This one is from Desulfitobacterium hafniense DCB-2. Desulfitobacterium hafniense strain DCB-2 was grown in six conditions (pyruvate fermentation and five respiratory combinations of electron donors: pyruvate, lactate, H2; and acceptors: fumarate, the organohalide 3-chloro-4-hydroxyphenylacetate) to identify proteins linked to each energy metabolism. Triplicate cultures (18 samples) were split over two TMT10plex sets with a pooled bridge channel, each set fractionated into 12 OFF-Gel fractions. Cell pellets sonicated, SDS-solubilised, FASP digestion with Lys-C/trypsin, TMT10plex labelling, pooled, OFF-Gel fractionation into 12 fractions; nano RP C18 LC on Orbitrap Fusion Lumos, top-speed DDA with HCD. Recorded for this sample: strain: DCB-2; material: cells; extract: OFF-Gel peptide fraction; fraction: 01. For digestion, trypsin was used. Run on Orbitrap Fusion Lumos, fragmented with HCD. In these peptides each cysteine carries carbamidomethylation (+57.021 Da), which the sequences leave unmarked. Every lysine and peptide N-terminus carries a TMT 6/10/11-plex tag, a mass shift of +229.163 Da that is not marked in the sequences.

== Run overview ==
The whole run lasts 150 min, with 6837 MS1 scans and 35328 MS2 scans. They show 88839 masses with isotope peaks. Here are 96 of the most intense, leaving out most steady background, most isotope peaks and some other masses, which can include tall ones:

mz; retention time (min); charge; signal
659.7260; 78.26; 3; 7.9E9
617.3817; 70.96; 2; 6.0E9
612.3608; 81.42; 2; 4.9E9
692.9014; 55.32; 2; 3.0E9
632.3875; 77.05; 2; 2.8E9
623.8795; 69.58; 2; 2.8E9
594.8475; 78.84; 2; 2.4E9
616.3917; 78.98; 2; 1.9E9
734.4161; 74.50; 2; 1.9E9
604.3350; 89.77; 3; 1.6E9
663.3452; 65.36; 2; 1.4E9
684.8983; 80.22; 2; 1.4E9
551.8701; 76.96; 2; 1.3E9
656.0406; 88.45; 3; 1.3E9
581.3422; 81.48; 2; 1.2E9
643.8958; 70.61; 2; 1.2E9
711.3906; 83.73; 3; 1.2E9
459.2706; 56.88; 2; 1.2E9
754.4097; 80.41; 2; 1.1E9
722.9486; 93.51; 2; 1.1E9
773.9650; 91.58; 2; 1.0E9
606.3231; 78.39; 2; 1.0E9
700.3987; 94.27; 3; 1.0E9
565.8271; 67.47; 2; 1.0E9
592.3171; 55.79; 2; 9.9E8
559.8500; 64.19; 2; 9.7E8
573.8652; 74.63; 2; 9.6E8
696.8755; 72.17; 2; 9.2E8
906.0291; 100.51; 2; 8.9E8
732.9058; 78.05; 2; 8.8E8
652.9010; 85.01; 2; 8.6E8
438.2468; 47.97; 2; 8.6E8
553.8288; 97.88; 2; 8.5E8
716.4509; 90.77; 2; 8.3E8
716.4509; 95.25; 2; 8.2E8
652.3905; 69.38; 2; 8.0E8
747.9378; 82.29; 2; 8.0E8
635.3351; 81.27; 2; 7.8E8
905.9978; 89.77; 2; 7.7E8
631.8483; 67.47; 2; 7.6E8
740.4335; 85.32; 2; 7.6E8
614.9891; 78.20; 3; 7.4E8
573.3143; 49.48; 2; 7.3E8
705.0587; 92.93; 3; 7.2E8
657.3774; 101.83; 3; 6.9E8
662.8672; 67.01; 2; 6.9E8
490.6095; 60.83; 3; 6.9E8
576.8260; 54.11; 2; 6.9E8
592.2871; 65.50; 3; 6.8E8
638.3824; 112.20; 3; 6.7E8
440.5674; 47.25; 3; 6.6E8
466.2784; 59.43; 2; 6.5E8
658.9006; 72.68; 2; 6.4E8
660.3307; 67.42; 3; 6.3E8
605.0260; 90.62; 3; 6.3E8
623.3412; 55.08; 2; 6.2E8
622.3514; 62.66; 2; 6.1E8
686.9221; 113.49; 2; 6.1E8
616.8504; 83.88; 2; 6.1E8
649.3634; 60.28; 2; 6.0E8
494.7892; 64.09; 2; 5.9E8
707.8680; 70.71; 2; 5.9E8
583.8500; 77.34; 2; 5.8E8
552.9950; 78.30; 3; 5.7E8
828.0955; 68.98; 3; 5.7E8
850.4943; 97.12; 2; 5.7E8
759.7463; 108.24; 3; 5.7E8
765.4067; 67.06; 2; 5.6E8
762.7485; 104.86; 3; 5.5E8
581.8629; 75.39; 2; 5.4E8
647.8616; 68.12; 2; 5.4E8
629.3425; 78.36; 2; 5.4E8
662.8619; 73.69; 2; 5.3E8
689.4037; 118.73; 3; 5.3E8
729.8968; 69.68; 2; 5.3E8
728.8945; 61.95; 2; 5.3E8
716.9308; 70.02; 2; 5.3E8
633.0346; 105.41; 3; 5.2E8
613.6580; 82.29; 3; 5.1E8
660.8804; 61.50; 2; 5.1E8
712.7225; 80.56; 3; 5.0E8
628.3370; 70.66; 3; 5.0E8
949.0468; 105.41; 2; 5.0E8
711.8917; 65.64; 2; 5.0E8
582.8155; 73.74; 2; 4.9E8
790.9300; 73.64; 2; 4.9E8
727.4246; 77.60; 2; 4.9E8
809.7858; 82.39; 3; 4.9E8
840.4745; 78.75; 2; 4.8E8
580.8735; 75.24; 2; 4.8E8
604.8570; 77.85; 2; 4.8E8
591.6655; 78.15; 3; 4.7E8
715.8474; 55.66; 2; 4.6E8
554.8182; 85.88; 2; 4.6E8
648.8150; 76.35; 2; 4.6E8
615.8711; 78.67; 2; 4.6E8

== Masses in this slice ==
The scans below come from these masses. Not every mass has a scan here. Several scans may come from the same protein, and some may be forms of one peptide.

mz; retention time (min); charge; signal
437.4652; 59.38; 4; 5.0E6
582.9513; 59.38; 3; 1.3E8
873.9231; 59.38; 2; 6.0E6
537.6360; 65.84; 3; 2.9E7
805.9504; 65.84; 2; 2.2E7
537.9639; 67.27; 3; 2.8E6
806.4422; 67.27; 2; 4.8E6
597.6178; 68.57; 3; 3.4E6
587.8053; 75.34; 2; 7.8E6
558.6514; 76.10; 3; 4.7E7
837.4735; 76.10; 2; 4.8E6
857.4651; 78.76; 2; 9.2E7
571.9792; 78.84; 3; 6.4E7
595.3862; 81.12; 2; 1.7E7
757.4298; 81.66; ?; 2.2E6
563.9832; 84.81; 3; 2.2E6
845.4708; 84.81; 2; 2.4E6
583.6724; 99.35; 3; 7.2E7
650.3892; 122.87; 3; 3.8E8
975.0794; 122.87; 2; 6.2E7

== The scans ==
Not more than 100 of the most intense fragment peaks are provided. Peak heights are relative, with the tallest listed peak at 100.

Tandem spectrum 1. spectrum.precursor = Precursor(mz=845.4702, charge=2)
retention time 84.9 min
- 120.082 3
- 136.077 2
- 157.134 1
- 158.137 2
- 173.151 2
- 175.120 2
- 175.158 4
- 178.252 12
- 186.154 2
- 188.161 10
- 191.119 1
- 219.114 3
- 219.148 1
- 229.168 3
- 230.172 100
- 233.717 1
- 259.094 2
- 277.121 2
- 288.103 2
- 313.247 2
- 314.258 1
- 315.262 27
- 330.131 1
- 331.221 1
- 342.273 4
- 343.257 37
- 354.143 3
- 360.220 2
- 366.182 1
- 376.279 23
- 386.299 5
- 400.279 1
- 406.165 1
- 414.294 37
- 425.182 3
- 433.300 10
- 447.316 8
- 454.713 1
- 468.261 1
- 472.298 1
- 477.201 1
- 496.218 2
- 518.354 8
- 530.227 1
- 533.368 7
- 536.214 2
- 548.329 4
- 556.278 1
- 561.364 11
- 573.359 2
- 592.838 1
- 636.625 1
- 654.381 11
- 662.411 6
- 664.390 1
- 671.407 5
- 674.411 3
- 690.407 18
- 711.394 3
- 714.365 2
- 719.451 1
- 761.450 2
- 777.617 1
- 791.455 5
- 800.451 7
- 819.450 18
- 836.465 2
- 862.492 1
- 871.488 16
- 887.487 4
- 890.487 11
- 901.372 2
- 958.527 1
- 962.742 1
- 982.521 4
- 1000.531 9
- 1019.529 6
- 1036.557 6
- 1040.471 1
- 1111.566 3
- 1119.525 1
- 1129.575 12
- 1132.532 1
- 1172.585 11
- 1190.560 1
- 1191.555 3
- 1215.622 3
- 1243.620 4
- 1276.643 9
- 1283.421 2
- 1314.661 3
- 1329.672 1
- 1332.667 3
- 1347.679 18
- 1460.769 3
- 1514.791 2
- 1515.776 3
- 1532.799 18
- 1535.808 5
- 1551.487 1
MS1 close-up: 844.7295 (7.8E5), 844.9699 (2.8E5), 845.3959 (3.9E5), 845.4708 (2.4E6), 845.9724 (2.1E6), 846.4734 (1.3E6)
Peaks accounted for:
* 120.082 = immonium F
* 191.119 = internal AF-CO
* 219.114 = internal AF
* 230.172 = whole tag
* 259.094 = internal EE
* 277.121 = internal FE
* 315.262 = a1
* 330.131 = internal EEA
* 343.257 = b1
* 354.143 = internal AEH(ox)
* 376.279 = y1
* 386.299 = a2
* 406.165 = internal FEE
* 414.294 = b2
* 425.182 = internal AEH(ox)A
* 447.316 = y2
* 477.201 = internal AFEE
* 518.354 = y3
* 533.368 = a3
* 561.364 = b3
* 654.381 = y4-NH3
* 662.411 = a4
* 671.407 = y4
* 690.407 = b4
* 791.455 = a5
* 800.451 = y5
* 819.450 = b5
* 836.465 = precursor-H2O^2
* 862.492 = a6
* 871.488 = y6
* 890.487 = b6
* 982.521 = y7-H2O
* 1000.531 = y7
* 1019.529 = b7
* 1111.566 = y8-H2O
* 1129.575 = y8
* 1172.585 = b8
* 1215.622 = a9
* 1243.620 = b9
* 1276.643 = y9
* 1314.661 = b10
* 1329.672 = y10-H2O
* 1347.679 = y10
Possible identities:
1. IAFEEAEH(ox)AAK 90%

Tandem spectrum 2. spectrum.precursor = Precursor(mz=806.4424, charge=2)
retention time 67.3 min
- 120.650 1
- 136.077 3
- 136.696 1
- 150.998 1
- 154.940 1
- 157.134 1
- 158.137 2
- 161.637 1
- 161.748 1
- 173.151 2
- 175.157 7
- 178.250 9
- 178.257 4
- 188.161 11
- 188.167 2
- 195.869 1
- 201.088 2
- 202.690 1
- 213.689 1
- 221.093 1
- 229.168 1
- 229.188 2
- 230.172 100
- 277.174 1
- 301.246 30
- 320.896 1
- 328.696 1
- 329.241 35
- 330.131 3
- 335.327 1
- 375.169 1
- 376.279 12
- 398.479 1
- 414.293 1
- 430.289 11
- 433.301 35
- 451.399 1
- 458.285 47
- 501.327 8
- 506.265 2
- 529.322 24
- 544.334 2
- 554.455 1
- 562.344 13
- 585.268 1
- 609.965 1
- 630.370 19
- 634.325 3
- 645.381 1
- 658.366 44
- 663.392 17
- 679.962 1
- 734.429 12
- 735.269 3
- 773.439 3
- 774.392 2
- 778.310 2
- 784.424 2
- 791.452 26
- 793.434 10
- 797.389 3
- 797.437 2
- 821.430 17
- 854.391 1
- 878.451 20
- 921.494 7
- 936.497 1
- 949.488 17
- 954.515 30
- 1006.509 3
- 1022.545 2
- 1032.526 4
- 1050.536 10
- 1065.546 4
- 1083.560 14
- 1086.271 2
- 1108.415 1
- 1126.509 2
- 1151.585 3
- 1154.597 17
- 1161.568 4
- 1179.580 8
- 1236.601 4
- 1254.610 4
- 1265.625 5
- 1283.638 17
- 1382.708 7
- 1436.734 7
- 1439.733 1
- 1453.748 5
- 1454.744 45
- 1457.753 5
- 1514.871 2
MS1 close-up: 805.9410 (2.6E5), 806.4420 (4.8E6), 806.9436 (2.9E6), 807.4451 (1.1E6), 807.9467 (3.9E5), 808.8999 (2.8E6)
Peaks accounted for:
* 136.077 = immonium Y
* 201.088 = internal EA
* 221.093 = internal YG
* 230.172 = whole tag
* 301.246 = a1
* 329.241 = b1
* 330.131 = internal EAE
* 376.279 = y1
* 430.289 = a2
* 433.301 = y2
* 458.285 = b2
* 501.327 = a3
* 529.322 = b3
* 544.334 = y3-H2O
* 562.344 = y3
* 630.370 = a4
* 645.381 = y4-H2O
* 658.366 = b4
* 663.392 = y4
* 734.429 = y5
* 773.439 = y6-H2O
* 791.452 = y6
* 793.434 = a5
* 797.437 = precursor-H2O^2
* 821.430 = b5
* 878.451 = b6
* 921.494 = a7
* 936.497 = y7-H2O
* 949.488 = b7
* 954.515 = y7
* 1022.545 = a8
* 1032.526 = b8-H2O
* 1050.536 = b8
* 1065.546 = y8-H2O
* 1083.560 = y8
* 1151.585 = a9
* 1154.597 = y9
* 1161.568 = b9-H2O
* 1179.580 = b9
* 1236.601 = b10
* 1265.625 = y10-H2O
* 1283.638 = y10
Possible identities:
1. VEAEYGATQ(deam)GK 99%

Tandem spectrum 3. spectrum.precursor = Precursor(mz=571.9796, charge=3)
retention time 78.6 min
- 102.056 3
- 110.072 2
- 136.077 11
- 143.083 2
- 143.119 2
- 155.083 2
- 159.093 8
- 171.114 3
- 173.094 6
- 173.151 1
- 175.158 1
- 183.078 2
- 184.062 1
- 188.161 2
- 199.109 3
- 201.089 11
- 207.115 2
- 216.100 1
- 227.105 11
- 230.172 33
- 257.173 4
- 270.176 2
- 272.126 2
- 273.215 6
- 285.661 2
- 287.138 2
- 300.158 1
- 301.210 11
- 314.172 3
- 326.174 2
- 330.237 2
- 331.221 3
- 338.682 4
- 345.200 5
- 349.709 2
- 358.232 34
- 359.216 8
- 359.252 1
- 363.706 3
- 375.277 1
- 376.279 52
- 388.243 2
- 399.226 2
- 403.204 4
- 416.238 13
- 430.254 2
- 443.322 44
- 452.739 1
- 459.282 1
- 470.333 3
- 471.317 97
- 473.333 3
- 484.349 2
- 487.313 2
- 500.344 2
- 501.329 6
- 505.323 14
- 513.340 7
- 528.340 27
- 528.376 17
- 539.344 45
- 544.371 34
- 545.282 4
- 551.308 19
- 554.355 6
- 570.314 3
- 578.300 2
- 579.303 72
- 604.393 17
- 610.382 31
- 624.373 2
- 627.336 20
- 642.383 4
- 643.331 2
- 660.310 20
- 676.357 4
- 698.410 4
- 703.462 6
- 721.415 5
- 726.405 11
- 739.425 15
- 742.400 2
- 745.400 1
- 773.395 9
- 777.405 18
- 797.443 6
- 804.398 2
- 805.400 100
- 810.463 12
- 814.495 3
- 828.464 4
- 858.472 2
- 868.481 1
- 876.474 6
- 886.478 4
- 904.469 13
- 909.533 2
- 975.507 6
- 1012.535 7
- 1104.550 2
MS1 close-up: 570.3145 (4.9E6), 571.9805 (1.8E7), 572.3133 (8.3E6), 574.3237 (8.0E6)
Peaks accounted for:
* 102.056 = immonium E
* 136.077 = immonium Y
* 143.119 = internal VA-CO
* 171.114 = internal VA
* 173.094 = internal AE-CO
* 183.078 = internal AE-H2O
* 199.109 = internal PE-CO
* 201.089 = internal AE
* 227.105 = internal PE
* 230.172 = whole tag
* 270.176 = y2^2
* 272.126 = internal AEA
* 300.158 = internal EVA
* 326.174 = internal PEV
* 331.221 = a1
* 359.216 = b1
* 359.252 = y1-NH3
* 376.279 = y1
* 388.243 = a2
* 416.238 = b2
* 539.344 = y2
* 551.308 = a3
* 579.303 = b3
* 610.382 = y3
* 676.357 = b4
* 721.415 = y4-H2O
* 739.425 = y4
* 777.405 = a5
* 805.400 = b5
* 810.463 = y5
* 876.474 = a6
* 904.469 = b6
* 909.533 = y6
* 975.507 = b7
* 1104.550 = b8
Possible identities:
1. EGYPEVAEAYK 99%

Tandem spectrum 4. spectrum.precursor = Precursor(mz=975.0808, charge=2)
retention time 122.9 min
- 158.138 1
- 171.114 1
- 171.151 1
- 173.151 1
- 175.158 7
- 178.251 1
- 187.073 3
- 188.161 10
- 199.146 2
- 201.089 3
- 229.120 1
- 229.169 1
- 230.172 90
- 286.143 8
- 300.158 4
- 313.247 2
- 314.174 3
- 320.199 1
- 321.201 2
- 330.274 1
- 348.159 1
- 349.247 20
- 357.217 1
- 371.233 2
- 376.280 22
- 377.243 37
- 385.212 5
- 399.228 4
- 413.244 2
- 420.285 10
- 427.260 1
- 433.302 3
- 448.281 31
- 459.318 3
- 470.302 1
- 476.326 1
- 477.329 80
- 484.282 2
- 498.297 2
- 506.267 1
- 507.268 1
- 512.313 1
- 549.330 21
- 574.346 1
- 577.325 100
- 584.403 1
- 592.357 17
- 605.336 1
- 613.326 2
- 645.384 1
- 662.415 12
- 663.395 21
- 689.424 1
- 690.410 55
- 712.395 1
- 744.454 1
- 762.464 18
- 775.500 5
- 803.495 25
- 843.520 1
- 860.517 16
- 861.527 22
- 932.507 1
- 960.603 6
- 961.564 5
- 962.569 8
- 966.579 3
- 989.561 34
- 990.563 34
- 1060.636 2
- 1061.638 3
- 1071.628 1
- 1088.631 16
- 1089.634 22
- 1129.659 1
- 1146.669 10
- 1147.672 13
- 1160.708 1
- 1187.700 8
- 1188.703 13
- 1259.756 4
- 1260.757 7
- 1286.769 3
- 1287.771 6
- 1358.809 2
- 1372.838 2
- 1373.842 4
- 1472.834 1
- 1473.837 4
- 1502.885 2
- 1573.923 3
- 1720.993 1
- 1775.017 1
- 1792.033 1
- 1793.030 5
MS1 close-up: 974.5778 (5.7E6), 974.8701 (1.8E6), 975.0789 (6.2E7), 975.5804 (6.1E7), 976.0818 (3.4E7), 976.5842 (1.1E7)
Peaks accounted for:
* 171.114 = internal LG
* 171.151 = internal VV-CO
* 187.073 = internal GE
* 199.146 = internal VV
* 201.089 = internal AE
* 229.120 = internal EV
* 230.172 = whole tag
* 286.143 = internal GEV
* 300.158 = internal LGE
* 314.174 = internal AEL
* 349.247 = a1
* 376.280 = y1
* 377.243 = b1
* 385.212 = internal GEVV
* 399.228 = internal LGEV
* 413.244 = internal ELLG
* 420.285 = a2
* 427.260 = internal AELL
* 448.281 = b2
* 459.318 = y2-H2O
* 477.329 = y2
* 549.330 = a3
* 574.346 = y3-H2O
* 577.325 = b3
* 592.357 = y3
* 645.384 = y4-H2O
* 662.415 = a4
* 663.395 = y4
* 690.410 = b4
* 744.454 = y5-H2O
* 762.464 = y5
* 775.500 = a5
* 803.495 = b5
* 843.520 = y6-H2O
* 860.517 = b6
* 861.527 = y6
* 960.603 = y7
* 961.564 = a7
* 989.561 = b7
* 990.563 = b7+i
* 1060.636 = a8
* 1071.628 = y8-H2O
* 1088.631 = b8
* 1146.669 = y9
* 1147.672 = y9+i
* 1187.700 = b9
* 1259.756 = y10
* 1286.769 = b10
* 1372.838 = y11
* 1472.834 = b12
Possible identities:
1. FAELLGEVVVADTK 99%

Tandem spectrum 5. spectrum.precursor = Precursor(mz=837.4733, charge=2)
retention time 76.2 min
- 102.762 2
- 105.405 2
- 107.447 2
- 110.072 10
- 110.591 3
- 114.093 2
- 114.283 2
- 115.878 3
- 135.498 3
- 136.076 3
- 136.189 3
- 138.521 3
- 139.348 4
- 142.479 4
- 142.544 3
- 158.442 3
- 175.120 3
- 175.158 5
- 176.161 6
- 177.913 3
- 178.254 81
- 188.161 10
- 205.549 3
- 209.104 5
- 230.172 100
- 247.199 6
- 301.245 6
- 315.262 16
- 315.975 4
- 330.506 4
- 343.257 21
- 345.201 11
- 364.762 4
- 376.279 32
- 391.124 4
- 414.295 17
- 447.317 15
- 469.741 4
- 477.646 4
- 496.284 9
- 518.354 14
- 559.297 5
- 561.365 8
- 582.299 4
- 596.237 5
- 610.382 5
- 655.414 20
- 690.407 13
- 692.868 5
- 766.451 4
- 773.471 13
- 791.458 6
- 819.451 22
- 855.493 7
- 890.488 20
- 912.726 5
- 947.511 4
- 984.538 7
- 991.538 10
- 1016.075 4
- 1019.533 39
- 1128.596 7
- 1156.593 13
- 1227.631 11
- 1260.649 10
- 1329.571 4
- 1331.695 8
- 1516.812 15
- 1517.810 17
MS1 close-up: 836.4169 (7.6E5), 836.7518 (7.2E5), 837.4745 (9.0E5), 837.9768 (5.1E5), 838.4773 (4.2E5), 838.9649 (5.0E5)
Compared with scan 1, this peptide measures about 15.99 Da lighter. Recurring here: that scan's b3, b4, b5, b6, b7, y1, y2 and y3. Shifted by that mass: scan 1's b8 to 1156.593, b9 to 1227.631, y4 to 655.414, y6 to 855.493, y7 to 984.538.
Peaks accounted for:
* 110.072 = immonium H
* 209.104 = internal HA
* 230.172 = whole tag
* 315.262 = a1
* 343.257 = b1
* 376.279 = y1
* 414.295 = b2
* 447.317 = y2
* 518.354 = y3
* 561.365 = b3
* 655.414 = y4
* 690.407 = b4
* 766.451 = y5-H2O
* 791.458 = a5
* 819.451 = b5
* 855.493 = y6
* 890.488 = b6
* 984.538 = y7
* 991.538 = a7
* 1019.533 = b7
* 1128.596 = a8
* 1156.593 = b8
* 1227.631 = b9
* 1260.649 = y9
* 1331.695 = y10
Possible identities:
1. IAFEEAEHAAK 99%

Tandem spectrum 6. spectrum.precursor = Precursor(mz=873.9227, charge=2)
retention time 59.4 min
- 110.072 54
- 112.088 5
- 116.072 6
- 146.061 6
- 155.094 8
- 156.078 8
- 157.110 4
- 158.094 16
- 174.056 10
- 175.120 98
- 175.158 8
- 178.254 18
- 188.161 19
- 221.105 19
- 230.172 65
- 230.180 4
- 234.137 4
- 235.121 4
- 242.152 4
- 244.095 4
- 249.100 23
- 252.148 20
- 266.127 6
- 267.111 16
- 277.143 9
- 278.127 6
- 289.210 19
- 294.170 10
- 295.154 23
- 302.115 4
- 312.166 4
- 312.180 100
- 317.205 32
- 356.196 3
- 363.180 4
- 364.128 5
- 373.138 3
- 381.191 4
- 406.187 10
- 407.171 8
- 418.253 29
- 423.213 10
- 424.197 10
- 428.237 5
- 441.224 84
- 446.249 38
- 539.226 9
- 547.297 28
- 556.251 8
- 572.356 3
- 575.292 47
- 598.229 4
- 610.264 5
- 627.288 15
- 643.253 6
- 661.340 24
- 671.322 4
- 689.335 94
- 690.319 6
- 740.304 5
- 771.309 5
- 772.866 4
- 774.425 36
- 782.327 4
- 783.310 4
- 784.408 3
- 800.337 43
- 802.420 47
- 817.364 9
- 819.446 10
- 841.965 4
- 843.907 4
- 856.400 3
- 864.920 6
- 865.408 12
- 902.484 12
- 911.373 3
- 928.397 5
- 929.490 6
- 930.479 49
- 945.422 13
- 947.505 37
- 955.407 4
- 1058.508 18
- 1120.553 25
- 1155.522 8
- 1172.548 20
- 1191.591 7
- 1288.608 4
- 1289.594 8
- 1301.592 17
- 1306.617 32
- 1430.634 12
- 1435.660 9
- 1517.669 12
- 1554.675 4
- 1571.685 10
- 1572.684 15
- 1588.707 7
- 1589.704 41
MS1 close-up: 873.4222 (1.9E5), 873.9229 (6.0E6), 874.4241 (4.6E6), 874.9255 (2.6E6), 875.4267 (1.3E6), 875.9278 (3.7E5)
Peaks accounted for:
* 110.072 = immonium H
* 112.088 = immonium R-NH3
* 157.110 = y1-H2O
* 158.094 = y1-NH3
* 175.120 = y1
* 230.172 = whole tag
* 242.152 = internal LQ
* 244.095 = internal EN
* 249.100 = internal EH-H2O
* 267.111 = internal EH
* 289.210 = a1
* 294.170 = y2-H2O
* 295.154 = y2-NH3
* 312.180 = y2
* 317.205 = b1
* 356.196 = internal NLQ
* 373.138 = internal EEN
* 418.253 = a2
* 423.213 = y3-H2O
* 424.197 = y3-NH3
* 428.237 = b2-H2O
* 441.224 = y3
* 446.249 = b2
* 539.226 = y4-NH3
* 547.297 = a3
* 556.251 = y4
* 575.292 = b3
* 610.264 = y5-NH3
* 627.288 = y5
* 661.340 = a4
* 671.322 = b4-H2O
* 689.335 = b4
* 774.425 = a5
* 784.408 = b5-H2O
* 800.337 = y6-NH3
* 802.420 = b5
* 817.364 = y6
* 864.920 = precursor-H2O^2
* 865.408 = precursor-NH3^2
* 902.484 = a6
* 928.397 = y7-NH3
* 930.479 = b6
* 945.422 = y7
* 1058.508 = y8
* 1120.553 = b7
* 1155.522 = y9-NH3
* 1172.548 = y9
* 1191.591 = b8
* 1288.608 = b9-H2O
* 1289.594 = b9-NH3
* 1301.592 = y10
* 1306.617 = b9
* 1430.634 = y11
* 1435.660 = b10
Possible identities:
1. SEENLQW(kyn)ADEHR 90%

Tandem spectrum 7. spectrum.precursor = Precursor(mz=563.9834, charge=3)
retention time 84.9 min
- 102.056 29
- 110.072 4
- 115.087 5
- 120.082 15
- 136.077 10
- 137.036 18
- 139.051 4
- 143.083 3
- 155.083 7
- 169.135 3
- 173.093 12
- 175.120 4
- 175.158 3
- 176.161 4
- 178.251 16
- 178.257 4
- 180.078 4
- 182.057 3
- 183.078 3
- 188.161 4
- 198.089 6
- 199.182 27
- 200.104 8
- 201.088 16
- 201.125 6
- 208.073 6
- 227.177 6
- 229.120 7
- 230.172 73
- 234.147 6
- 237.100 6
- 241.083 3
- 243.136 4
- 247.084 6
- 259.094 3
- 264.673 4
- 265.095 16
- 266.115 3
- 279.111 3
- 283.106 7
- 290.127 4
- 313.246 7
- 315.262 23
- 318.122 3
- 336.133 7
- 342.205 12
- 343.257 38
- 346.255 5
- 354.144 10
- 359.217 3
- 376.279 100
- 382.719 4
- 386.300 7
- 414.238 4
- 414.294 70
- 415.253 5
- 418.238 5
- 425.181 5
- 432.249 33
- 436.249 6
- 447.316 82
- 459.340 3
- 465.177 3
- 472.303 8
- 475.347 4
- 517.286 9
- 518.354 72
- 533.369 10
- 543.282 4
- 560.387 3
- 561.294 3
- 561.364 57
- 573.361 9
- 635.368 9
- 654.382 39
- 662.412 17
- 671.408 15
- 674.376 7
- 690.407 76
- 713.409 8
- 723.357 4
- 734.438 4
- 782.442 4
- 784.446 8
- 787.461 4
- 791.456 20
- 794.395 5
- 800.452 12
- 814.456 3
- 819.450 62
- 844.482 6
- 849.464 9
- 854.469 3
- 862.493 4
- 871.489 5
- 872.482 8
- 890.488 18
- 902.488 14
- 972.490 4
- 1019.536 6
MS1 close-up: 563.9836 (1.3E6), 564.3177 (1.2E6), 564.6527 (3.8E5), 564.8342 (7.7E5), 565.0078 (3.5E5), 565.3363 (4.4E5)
Same neutral mass as scan 1, in a different charge state and at about the same time. Shared peaks include that scan's b6, b7, y1, y2, y3, y4, y5 and y6.
Peaks accounted for:
* 102.056 = immonium E
* 110.072 = immonium H
* 115.087 = internal AA-CO
* 120.082 = immonium F
* 143.083 = internal AA
* 173.093 = internal EA-CO
* 183.078 = internal EA-H2O
* 201.088 = internal EA
* 230.172 = whole tag
* 241.083 = internal EE-H2O
* 259.094 = internal EE
* 265.095 = internal EH(ox)-H2O
* 283.106 = internal EH(ox)
* 315.262 = a1
* 336.133 = internal AEH(ox)-H2O
* 343.257 = b1
* 354.144 = internal AEH(ox)
* 376.279 = y1
* 386.300 = a2
* 414.294 = b2
* 425.181 = internal AEH(ox)A
* 436.249 = y6^2
* 447.316 = y2
* 518.354 = y3
* 533.369 = a3
* 561.364 = b3
* 654.382 = y4-NH3
* 662.412 = a4
* 671.408 = y4
* 690.407 = b4
* 782.442 = y5-H2O
* 791.456 = a5
* 800.452 = y5
* 819.450 = b5
* 854.469 = y6-NH3
* 862.493 = a6
* 871.489 = y6
* 872.482 = b6-H2O
* 890.488 = b6
* 1019.536 = b7
Possible identities:
1. IAFEEAEH(ox)AAK 90%

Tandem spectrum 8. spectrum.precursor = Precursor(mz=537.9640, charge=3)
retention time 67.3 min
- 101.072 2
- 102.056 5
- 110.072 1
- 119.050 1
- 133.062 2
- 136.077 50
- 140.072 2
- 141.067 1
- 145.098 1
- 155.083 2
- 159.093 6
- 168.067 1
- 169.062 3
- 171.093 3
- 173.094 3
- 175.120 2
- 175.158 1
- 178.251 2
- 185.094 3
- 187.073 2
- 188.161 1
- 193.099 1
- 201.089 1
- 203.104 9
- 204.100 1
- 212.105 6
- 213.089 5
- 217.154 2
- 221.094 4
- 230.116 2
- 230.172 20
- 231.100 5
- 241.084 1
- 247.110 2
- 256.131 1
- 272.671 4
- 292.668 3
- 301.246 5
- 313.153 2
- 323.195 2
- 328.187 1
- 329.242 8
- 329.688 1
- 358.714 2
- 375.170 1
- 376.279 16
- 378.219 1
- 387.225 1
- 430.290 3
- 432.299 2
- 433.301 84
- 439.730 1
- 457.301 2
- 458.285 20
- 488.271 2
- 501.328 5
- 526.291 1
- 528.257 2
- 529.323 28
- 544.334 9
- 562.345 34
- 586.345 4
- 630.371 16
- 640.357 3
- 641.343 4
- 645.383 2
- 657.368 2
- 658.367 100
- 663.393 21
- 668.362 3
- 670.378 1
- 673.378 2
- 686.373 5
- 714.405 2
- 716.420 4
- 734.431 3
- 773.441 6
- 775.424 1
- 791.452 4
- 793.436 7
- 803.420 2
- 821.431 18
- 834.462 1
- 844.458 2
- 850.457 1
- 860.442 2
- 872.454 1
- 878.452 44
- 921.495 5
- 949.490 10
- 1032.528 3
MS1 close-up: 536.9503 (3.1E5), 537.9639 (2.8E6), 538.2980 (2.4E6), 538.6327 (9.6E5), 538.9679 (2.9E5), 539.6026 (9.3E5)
The same neutral mass as scan 2, in a different charge state and at about the same time. Shared peaks include that scan's b6, b7, y1, y2, y3, y4, y5 and y6.
Peaks accounted for:
* 102.056 = immonium E
* 136.077 = immonium Y
* 145.098 = internal AT-CO
* 155.083 = internal AT-H2O
* 173.094 = internal AT
* 187.073 = internal Q(deam)G
* 193.099 = internal YG-CO
* 201.089 = internal EA
* 203.104 = internal TQ(deam)-CO
* 212.105 = internal GAT-H2O
* 213.089 = internal TQ(deam)-H2O
* 217.154 = y2^2
* 221.094 = internal YG
* 230.116 = internal GAT
* 230.172 = whole tag
* 231.100 = internal TQ(deam)
* 301.246 = a1
* 323.195 = y4-H2O^2
* 329.242 = b1
* 358.714 = y5-H2O^2
* 376.279 = y1
* 387.225 = y6-H2O^2
* 430.290 = a2
* 433.301 = y2
* 458.285 = b2
* 501.328 = a3
* 529.323 = b3
* 544.334 = y3-H2O
* 562.345 = y3
* 630.371 = a4
* 640.357 = b4-H2O
* 645.383 = y4-H2O
* 658.367 = b4
* 663.393 = y4
* 716.420 = y5-H2O
* 734.431 = y5
* 773.441 = y6-H2O
* 791.452 = y6
* 793.436 = a5
* 803.420 = b5-H2O
* 821.431 = b5
* 850.457 = a6
* 860.442 = b6-H2O
* 878.452 = b6
* 921.495 = a7
* 949.490 = b7
* 1032.528 = b8-H2O
Possible identities:
1. VEAEYGATQ(deam)GK 99%

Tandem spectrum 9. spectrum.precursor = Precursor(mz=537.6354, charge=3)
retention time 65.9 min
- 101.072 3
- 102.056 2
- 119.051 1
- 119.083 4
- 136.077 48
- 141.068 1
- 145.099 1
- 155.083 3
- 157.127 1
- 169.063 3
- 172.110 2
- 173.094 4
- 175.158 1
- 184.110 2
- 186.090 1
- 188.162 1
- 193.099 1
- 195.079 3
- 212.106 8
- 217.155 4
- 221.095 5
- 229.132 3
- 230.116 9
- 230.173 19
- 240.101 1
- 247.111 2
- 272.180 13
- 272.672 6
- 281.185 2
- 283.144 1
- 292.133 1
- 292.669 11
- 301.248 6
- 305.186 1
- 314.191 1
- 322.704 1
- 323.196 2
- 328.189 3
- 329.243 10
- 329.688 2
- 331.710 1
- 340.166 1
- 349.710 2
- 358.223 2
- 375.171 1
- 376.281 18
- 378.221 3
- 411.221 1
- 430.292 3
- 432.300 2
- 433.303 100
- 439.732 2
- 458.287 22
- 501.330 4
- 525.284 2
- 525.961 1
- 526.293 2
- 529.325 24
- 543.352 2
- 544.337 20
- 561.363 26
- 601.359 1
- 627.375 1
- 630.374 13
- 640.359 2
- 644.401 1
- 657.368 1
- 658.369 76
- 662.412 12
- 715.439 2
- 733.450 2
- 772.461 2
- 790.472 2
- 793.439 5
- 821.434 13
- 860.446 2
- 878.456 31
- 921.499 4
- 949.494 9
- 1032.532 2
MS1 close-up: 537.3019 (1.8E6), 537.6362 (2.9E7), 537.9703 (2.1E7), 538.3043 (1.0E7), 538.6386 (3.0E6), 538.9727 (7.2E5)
Compared with scan 8, this peptide measures about 0.99 Da lighter. The peaks in common include scan 8's b3, b4, b5, b6, b7, y1, y2 and y2^2. Moved by the same mass: scan 8's y3 to 561.363, y4 to 662.412, y5 to 733.450, y6 to 790.472.
Peaks accounted for:
* 101.072 = immonium Q
* 102.056 = immonium E
* 136.077 = immonium Y
* 145.099 = internal AT-CO
* 155.083 = internal AT-H2O
* 173.094 = internal AT
* 186.090 = internal QG
* 193.099 = internal YG-CO
* 212.106 = internal TQ-H2O
* 217.155 = y2^2
* 221.095 = internal YG
* 230.116 = internal TQ
* 230.173 = whole tag
* 272.672 = y3-NH3^2
* 281.185 = y3^2
* 292.133 = internal YGA
* 301.248 = a1
* 322.704 = y4-H2O^2
* 323.196 = y4-NH3^2
* 329.243 = b1
* 331.710 = y4^2
* 358.223 = y5-H2O^2
* 376.281 = y1
* 430.292 = a2
* 433.303 = y2
* 458.287 = b2
* 501.330 = a3
* 529.325 = b3
* 543.352 = y3-H2O
* 544.337 = y3-NH3
* 561.363 = y3
* 630.374 = a4
* 640.359 = b4-H2O
* 644.401 = y4-H2O
* 658.369 = b4
* 662.412 = y4
* 715.439 = y5-H2O
* 733.450 = y5
* 772.461 = y6-H2O
* 790.472 = y6
* 793.439 = a5
* 821.434 = b5
* 860.446 = b6-H2O
* 878.456 = b6
* 921.499 = a7
* 949.494 = b7
* 1032.532 = b8-H2O
Possible identities:
1. VEAEYGATQGK 99%

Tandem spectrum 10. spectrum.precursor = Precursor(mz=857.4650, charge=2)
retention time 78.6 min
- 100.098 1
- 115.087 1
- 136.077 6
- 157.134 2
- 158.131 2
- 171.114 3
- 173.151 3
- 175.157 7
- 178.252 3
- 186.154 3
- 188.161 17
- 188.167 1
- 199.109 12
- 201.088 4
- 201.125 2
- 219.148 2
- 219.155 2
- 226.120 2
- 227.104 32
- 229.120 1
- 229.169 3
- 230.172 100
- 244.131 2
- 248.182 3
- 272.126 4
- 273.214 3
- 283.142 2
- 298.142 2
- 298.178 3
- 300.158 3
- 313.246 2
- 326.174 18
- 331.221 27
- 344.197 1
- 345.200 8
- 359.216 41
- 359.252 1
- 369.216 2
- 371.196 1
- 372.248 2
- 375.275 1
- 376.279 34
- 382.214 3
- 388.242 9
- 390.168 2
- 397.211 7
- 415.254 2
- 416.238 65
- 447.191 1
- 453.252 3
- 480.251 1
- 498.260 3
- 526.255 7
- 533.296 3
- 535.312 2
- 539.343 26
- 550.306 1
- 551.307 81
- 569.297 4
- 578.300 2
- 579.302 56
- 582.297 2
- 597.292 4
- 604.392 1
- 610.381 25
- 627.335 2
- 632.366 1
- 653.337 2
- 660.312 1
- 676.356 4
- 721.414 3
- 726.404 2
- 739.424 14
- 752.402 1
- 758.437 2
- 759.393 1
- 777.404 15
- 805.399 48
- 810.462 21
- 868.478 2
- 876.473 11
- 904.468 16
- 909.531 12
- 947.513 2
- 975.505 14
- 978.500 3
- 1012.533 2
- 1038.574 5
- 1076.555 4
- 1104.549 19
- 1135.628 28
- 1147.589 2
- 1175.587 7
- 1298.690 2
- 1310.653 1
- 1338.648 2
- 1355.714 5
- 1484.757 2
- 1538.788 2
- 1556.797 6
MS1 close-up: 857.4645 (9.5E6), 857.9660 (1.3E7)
Same neutral mass as scan 3, in a different charge state and at about the same time. Recurring here: scan 3's b7, b8, y1, y2, y3, y4, y5 and y6.
Peaks accounted for:
* 136.077 = immonium Y
* 171.114 = internal VA
* 199.109 = internal PE-CO
* 201.088 = internal AE
* 201.125 = internal EV-CO
* 227.104 = internal PE
* 229.120 = internal EV
* 230.172 = whole tag
* 272.126 = internal AEA
* 300.158 = internal EVA
* 326.174 = internal PEV
* 331.221 = a1
* 359.216 = b1
* 359.252 = y1-NH3
* 371.196 = internal VAEA
* 376.279 = y1
* 388.242 = a2
* 390.168 = internal YPE
* 397.211 = internal PEVA
* 416.238 = b2
* 447.191 = internal GYPE
* 526.255 = internal PEVAE
* 539.343 = y2
* 551.307 = a3
* 579.302 = b3
* 597.292 = internal PEVAEA
* 610.381 = y3
* 676.356 = b4
* 721.414 = y4-H2O
* 739.424 = y4
* 777.404 = a5
* 805.399 = b5
* 810.462 = y5
* 876.473 = a6
* 904.468 = b6
* 909.531 = y6
* 947.513 = a7
* 975.505 = b7
* 1038.574 = y7
* 1076.555 = a8
* 1104.549 = b8
* 1135.628 = y8
* 1147.589 = a9
* 1175.587 = b9
* 1298.690 = y9
* 1310.653 = a10
* 1338.648 = b10
* 1355.714 = y10
Possible identities:
1. EGYPEVAEAYK 99%

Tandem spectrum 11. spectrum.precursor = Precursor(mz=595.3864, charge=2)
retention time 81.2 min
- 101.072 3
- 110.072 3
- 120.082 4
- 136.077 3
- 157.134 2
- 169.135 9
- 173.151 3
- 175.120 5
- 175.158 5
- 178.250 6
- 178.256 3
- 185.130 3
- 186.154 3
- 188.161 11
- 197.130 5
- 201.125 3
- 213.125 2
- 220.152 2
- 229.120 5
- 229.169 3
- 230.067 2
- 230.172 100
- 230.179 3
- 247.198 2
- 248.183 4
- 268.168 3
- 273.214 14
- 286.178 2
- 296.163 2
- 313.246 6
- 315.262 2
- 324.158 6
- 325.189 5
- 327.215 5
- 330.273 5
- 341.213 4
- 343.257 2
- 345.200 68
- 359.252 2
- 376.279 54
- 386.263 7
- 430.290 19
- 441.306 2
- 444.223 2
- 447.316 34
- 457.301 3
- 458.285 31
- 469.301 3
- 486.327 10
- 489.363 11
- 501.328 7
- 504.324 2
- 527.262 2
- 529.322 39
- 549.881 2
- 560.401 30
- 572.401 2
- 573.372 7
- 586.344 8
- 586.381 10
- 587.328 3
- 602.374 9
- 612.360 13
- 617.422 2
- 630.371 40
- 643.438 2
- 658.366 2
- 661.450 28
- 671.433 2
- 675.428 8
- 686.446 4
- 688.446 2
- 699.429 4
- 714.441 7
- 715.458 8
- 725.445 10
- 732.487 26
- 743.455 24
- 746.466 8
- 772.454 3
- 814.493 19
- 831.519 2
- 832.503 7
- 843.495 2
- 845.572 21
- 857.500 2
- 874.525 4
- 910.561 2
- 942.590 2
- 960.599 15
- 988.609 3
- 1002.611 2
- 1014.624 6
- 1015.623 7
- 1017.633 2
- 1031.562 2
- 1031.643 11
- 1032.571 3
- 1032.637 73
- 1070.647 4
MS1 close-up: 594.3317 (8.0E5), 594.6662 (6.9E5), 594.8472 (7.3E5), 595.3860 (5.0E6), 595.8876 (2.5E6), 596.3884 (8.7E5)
Peaks accounted for:
* 157.134 = internal LA-CO
* 185.130 = internal LA
* 230.172 = whole tag
* 268.168 = internal LAT-H2O
* 286.178 = internal LAT
* 345.200 = b1
* 359.252 = y1-NH3
* 376.279 = y1
* 430.290 = a2
* 447.316 = y2
* 458.285 = b2
* 501.328 = a3
* 529.322 = b3
* 560.401 = y3
* 586.381 = precursor-H2O^2
* 602.374 = a4
* 612.360 = b4-H2O
* 630.371 = b4
* 643.438 = y4-H2O
* 661.450 = y4
* 715.458 = y5-NH3
* 725.445 = b5-H2O
* 732.487 = y5
* 743.455 = b5
* 814.493 = b6
* 845.572 = y6
Possible identities:
1. DLATLAK 99%

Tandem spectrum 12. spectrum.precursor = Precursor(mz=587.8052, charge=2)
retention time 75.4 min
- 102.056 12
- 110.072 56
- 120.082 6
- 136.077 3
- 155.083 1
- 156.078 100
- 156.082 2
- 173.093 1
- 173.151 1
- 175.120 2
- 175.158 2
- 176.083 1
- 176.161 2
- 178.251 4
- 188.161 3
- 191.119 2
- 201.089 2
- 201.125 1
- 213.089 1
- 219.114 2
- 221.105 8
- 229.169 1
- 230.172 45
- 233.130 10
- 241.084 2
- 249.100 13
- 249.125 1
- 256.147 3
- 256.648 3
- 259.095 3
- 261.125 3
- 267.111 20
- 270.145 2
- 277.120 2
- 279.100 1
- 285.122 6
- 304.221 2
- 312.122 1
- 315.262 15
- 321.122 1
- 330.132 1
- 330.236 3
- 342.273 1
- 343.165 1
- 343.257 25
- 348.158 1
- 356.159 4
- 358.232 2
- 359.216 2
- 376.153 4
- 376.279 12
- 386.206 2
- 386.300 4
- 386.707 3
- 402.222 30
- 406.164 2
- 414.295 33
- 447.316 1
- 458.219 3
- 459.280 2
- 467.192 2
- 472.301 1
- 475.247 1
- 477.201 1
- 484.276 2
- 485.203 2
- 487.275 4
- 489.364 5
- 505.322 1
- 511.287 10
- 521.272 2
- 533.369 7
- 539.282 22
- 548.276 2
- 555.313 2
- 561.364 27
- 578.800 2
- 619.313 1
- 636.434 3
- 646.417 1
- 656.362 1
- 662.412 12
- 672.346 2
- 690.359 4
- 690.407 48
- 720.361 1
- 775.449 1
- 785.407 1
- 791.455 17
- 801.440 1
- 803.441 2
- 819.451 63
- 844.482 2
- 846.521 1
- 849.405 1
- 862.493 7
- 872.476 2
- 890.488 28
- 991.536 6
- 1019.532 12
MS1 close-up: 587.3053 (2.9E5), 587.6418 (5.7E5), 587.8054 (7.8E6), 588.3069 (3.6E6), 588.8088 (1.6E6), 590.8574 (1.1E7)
Relative to scan 5, the neutral mass is about 499.34 Da lighter. The peaks in common include that scan's b1, b2, b3, b4, b5, b6 and b7. Moved by the same mass: that scan's y4 to 156.078 (y1 here), y6 to 356.159 (y3 here), y7 to 485.203 (y4 here).
Peaks accounted for:
* 102.056 = immonium E
* 110.072 = immonium H
* 120.082 = immonium F
* 156.078 = y1
* 173.093 = internal EA-CO
* 191.119 = internal AF-CO
* 201.089 = internal EA
* 219.114 = internal AF
* 230.172 = whole tag
* 241.084 = internal EE-H2O
* 249.125 = internal FE-CO
* 259.095 = internal EE
* 267.111 = y2-H2O
* 277.120 = internal FE
* 285.122 = y2
* 312.122 = internal EEA-H2O
* 315.262 = a1
* 330.132 = internal EEA
* 343.257 = b1
* 348.158 = internal AFE
* 356.159 = y3
* 386.300 = a2
* 406.164 = internal FEE
* 414.295 = b2
* 467.192 = y4-H2O
* 477.201 = internal AFEE
* 485.203 = y4
* 533.369 = a3
* 561.364 = b3
* 578.800 = precursor-H2O^2
* 662.412 = a4
* 690.407 = b4
* 791.455 = a5
* 801.440 = b5-H2O
* 819.451 = b5
* 862.493 = a6
* 872.476 = b6-H2O
* 890.488 = b6
* 991.536 = a7
* 1019.532 = b7
Possible identities:
1. IAFEEAEH 99%

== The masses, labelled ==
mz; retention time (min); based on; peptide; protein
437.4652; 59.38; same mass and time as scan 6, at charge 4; SEENLQW(kyn)ADEHR; Rubrerythrin (B8FWS0)
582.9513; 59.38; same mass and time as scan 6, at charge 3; SEENLQW(kyn)ADEHR; Rubrerythrin (B8FWS0)
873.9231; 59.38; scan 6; SEENLQW(kyn)ADEHR; Rubrerythrin (B8FWS0)
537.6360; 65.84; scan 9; VEAEYGATQGK; Rubrerythrin (B8FWS0)
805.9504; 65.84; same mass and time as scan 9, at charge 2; VEAEYGATQGK; Rubrerythrin (B8FWS0)
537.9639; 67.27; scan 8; VEAEYGATQ(deam)GK; Rubrerythrin (B8FWS0)
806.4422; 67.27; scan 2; VEAEYGATQ(deam)GK; Rubrerythrin (B8FWS0)
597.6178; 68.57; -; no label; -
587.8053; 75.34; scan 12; IAFEEAEH; Rubrerythrin (B8FWS0)
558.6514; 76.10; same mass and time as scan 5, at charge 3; IAFEEAEHAAK; Rubrerythrin (B8FWS0)
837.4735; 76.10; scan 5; IAFEEAEHAAK; Rubrerythrin (B8FWS0)
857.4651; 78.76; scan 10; EGYPEVAEAYK; Rubrerythrin (B8FWS0)
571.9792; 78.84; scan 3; EGYPEVAEAYK; Rubrerythrin (B8FWS0)
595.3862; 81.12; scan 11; DLATLAK; Rubrerythrin (B8FWS0)
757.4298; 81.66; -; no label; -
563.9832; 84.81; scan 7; IAFEEAEH(ox)AAK; Rubrerythrin (B8FWS0)
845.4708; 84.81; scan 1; IAFEEAEH(ox)AAK; Rubrerythrin (B8FWS0)
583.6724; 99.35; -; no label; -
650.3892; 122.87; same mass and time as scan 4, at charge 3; FAELLGEVVVADTK; Rubrerythrin (B8FWS0)
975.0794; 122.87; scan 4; FAELLGEVVVADTK; Rubrerythrin (B8FWS0)

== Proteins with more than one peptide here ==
- Scans 1, 2, 3, 4, 5, 6, 7, 8, 9, 10, 11 and 12: 7 peptides of Rubrerythrin (Dhaf_4567, B8FWS0). These scans cover residues 36-47, 86-96, 98-122, 129-139 and 141-147 of its 181 residues.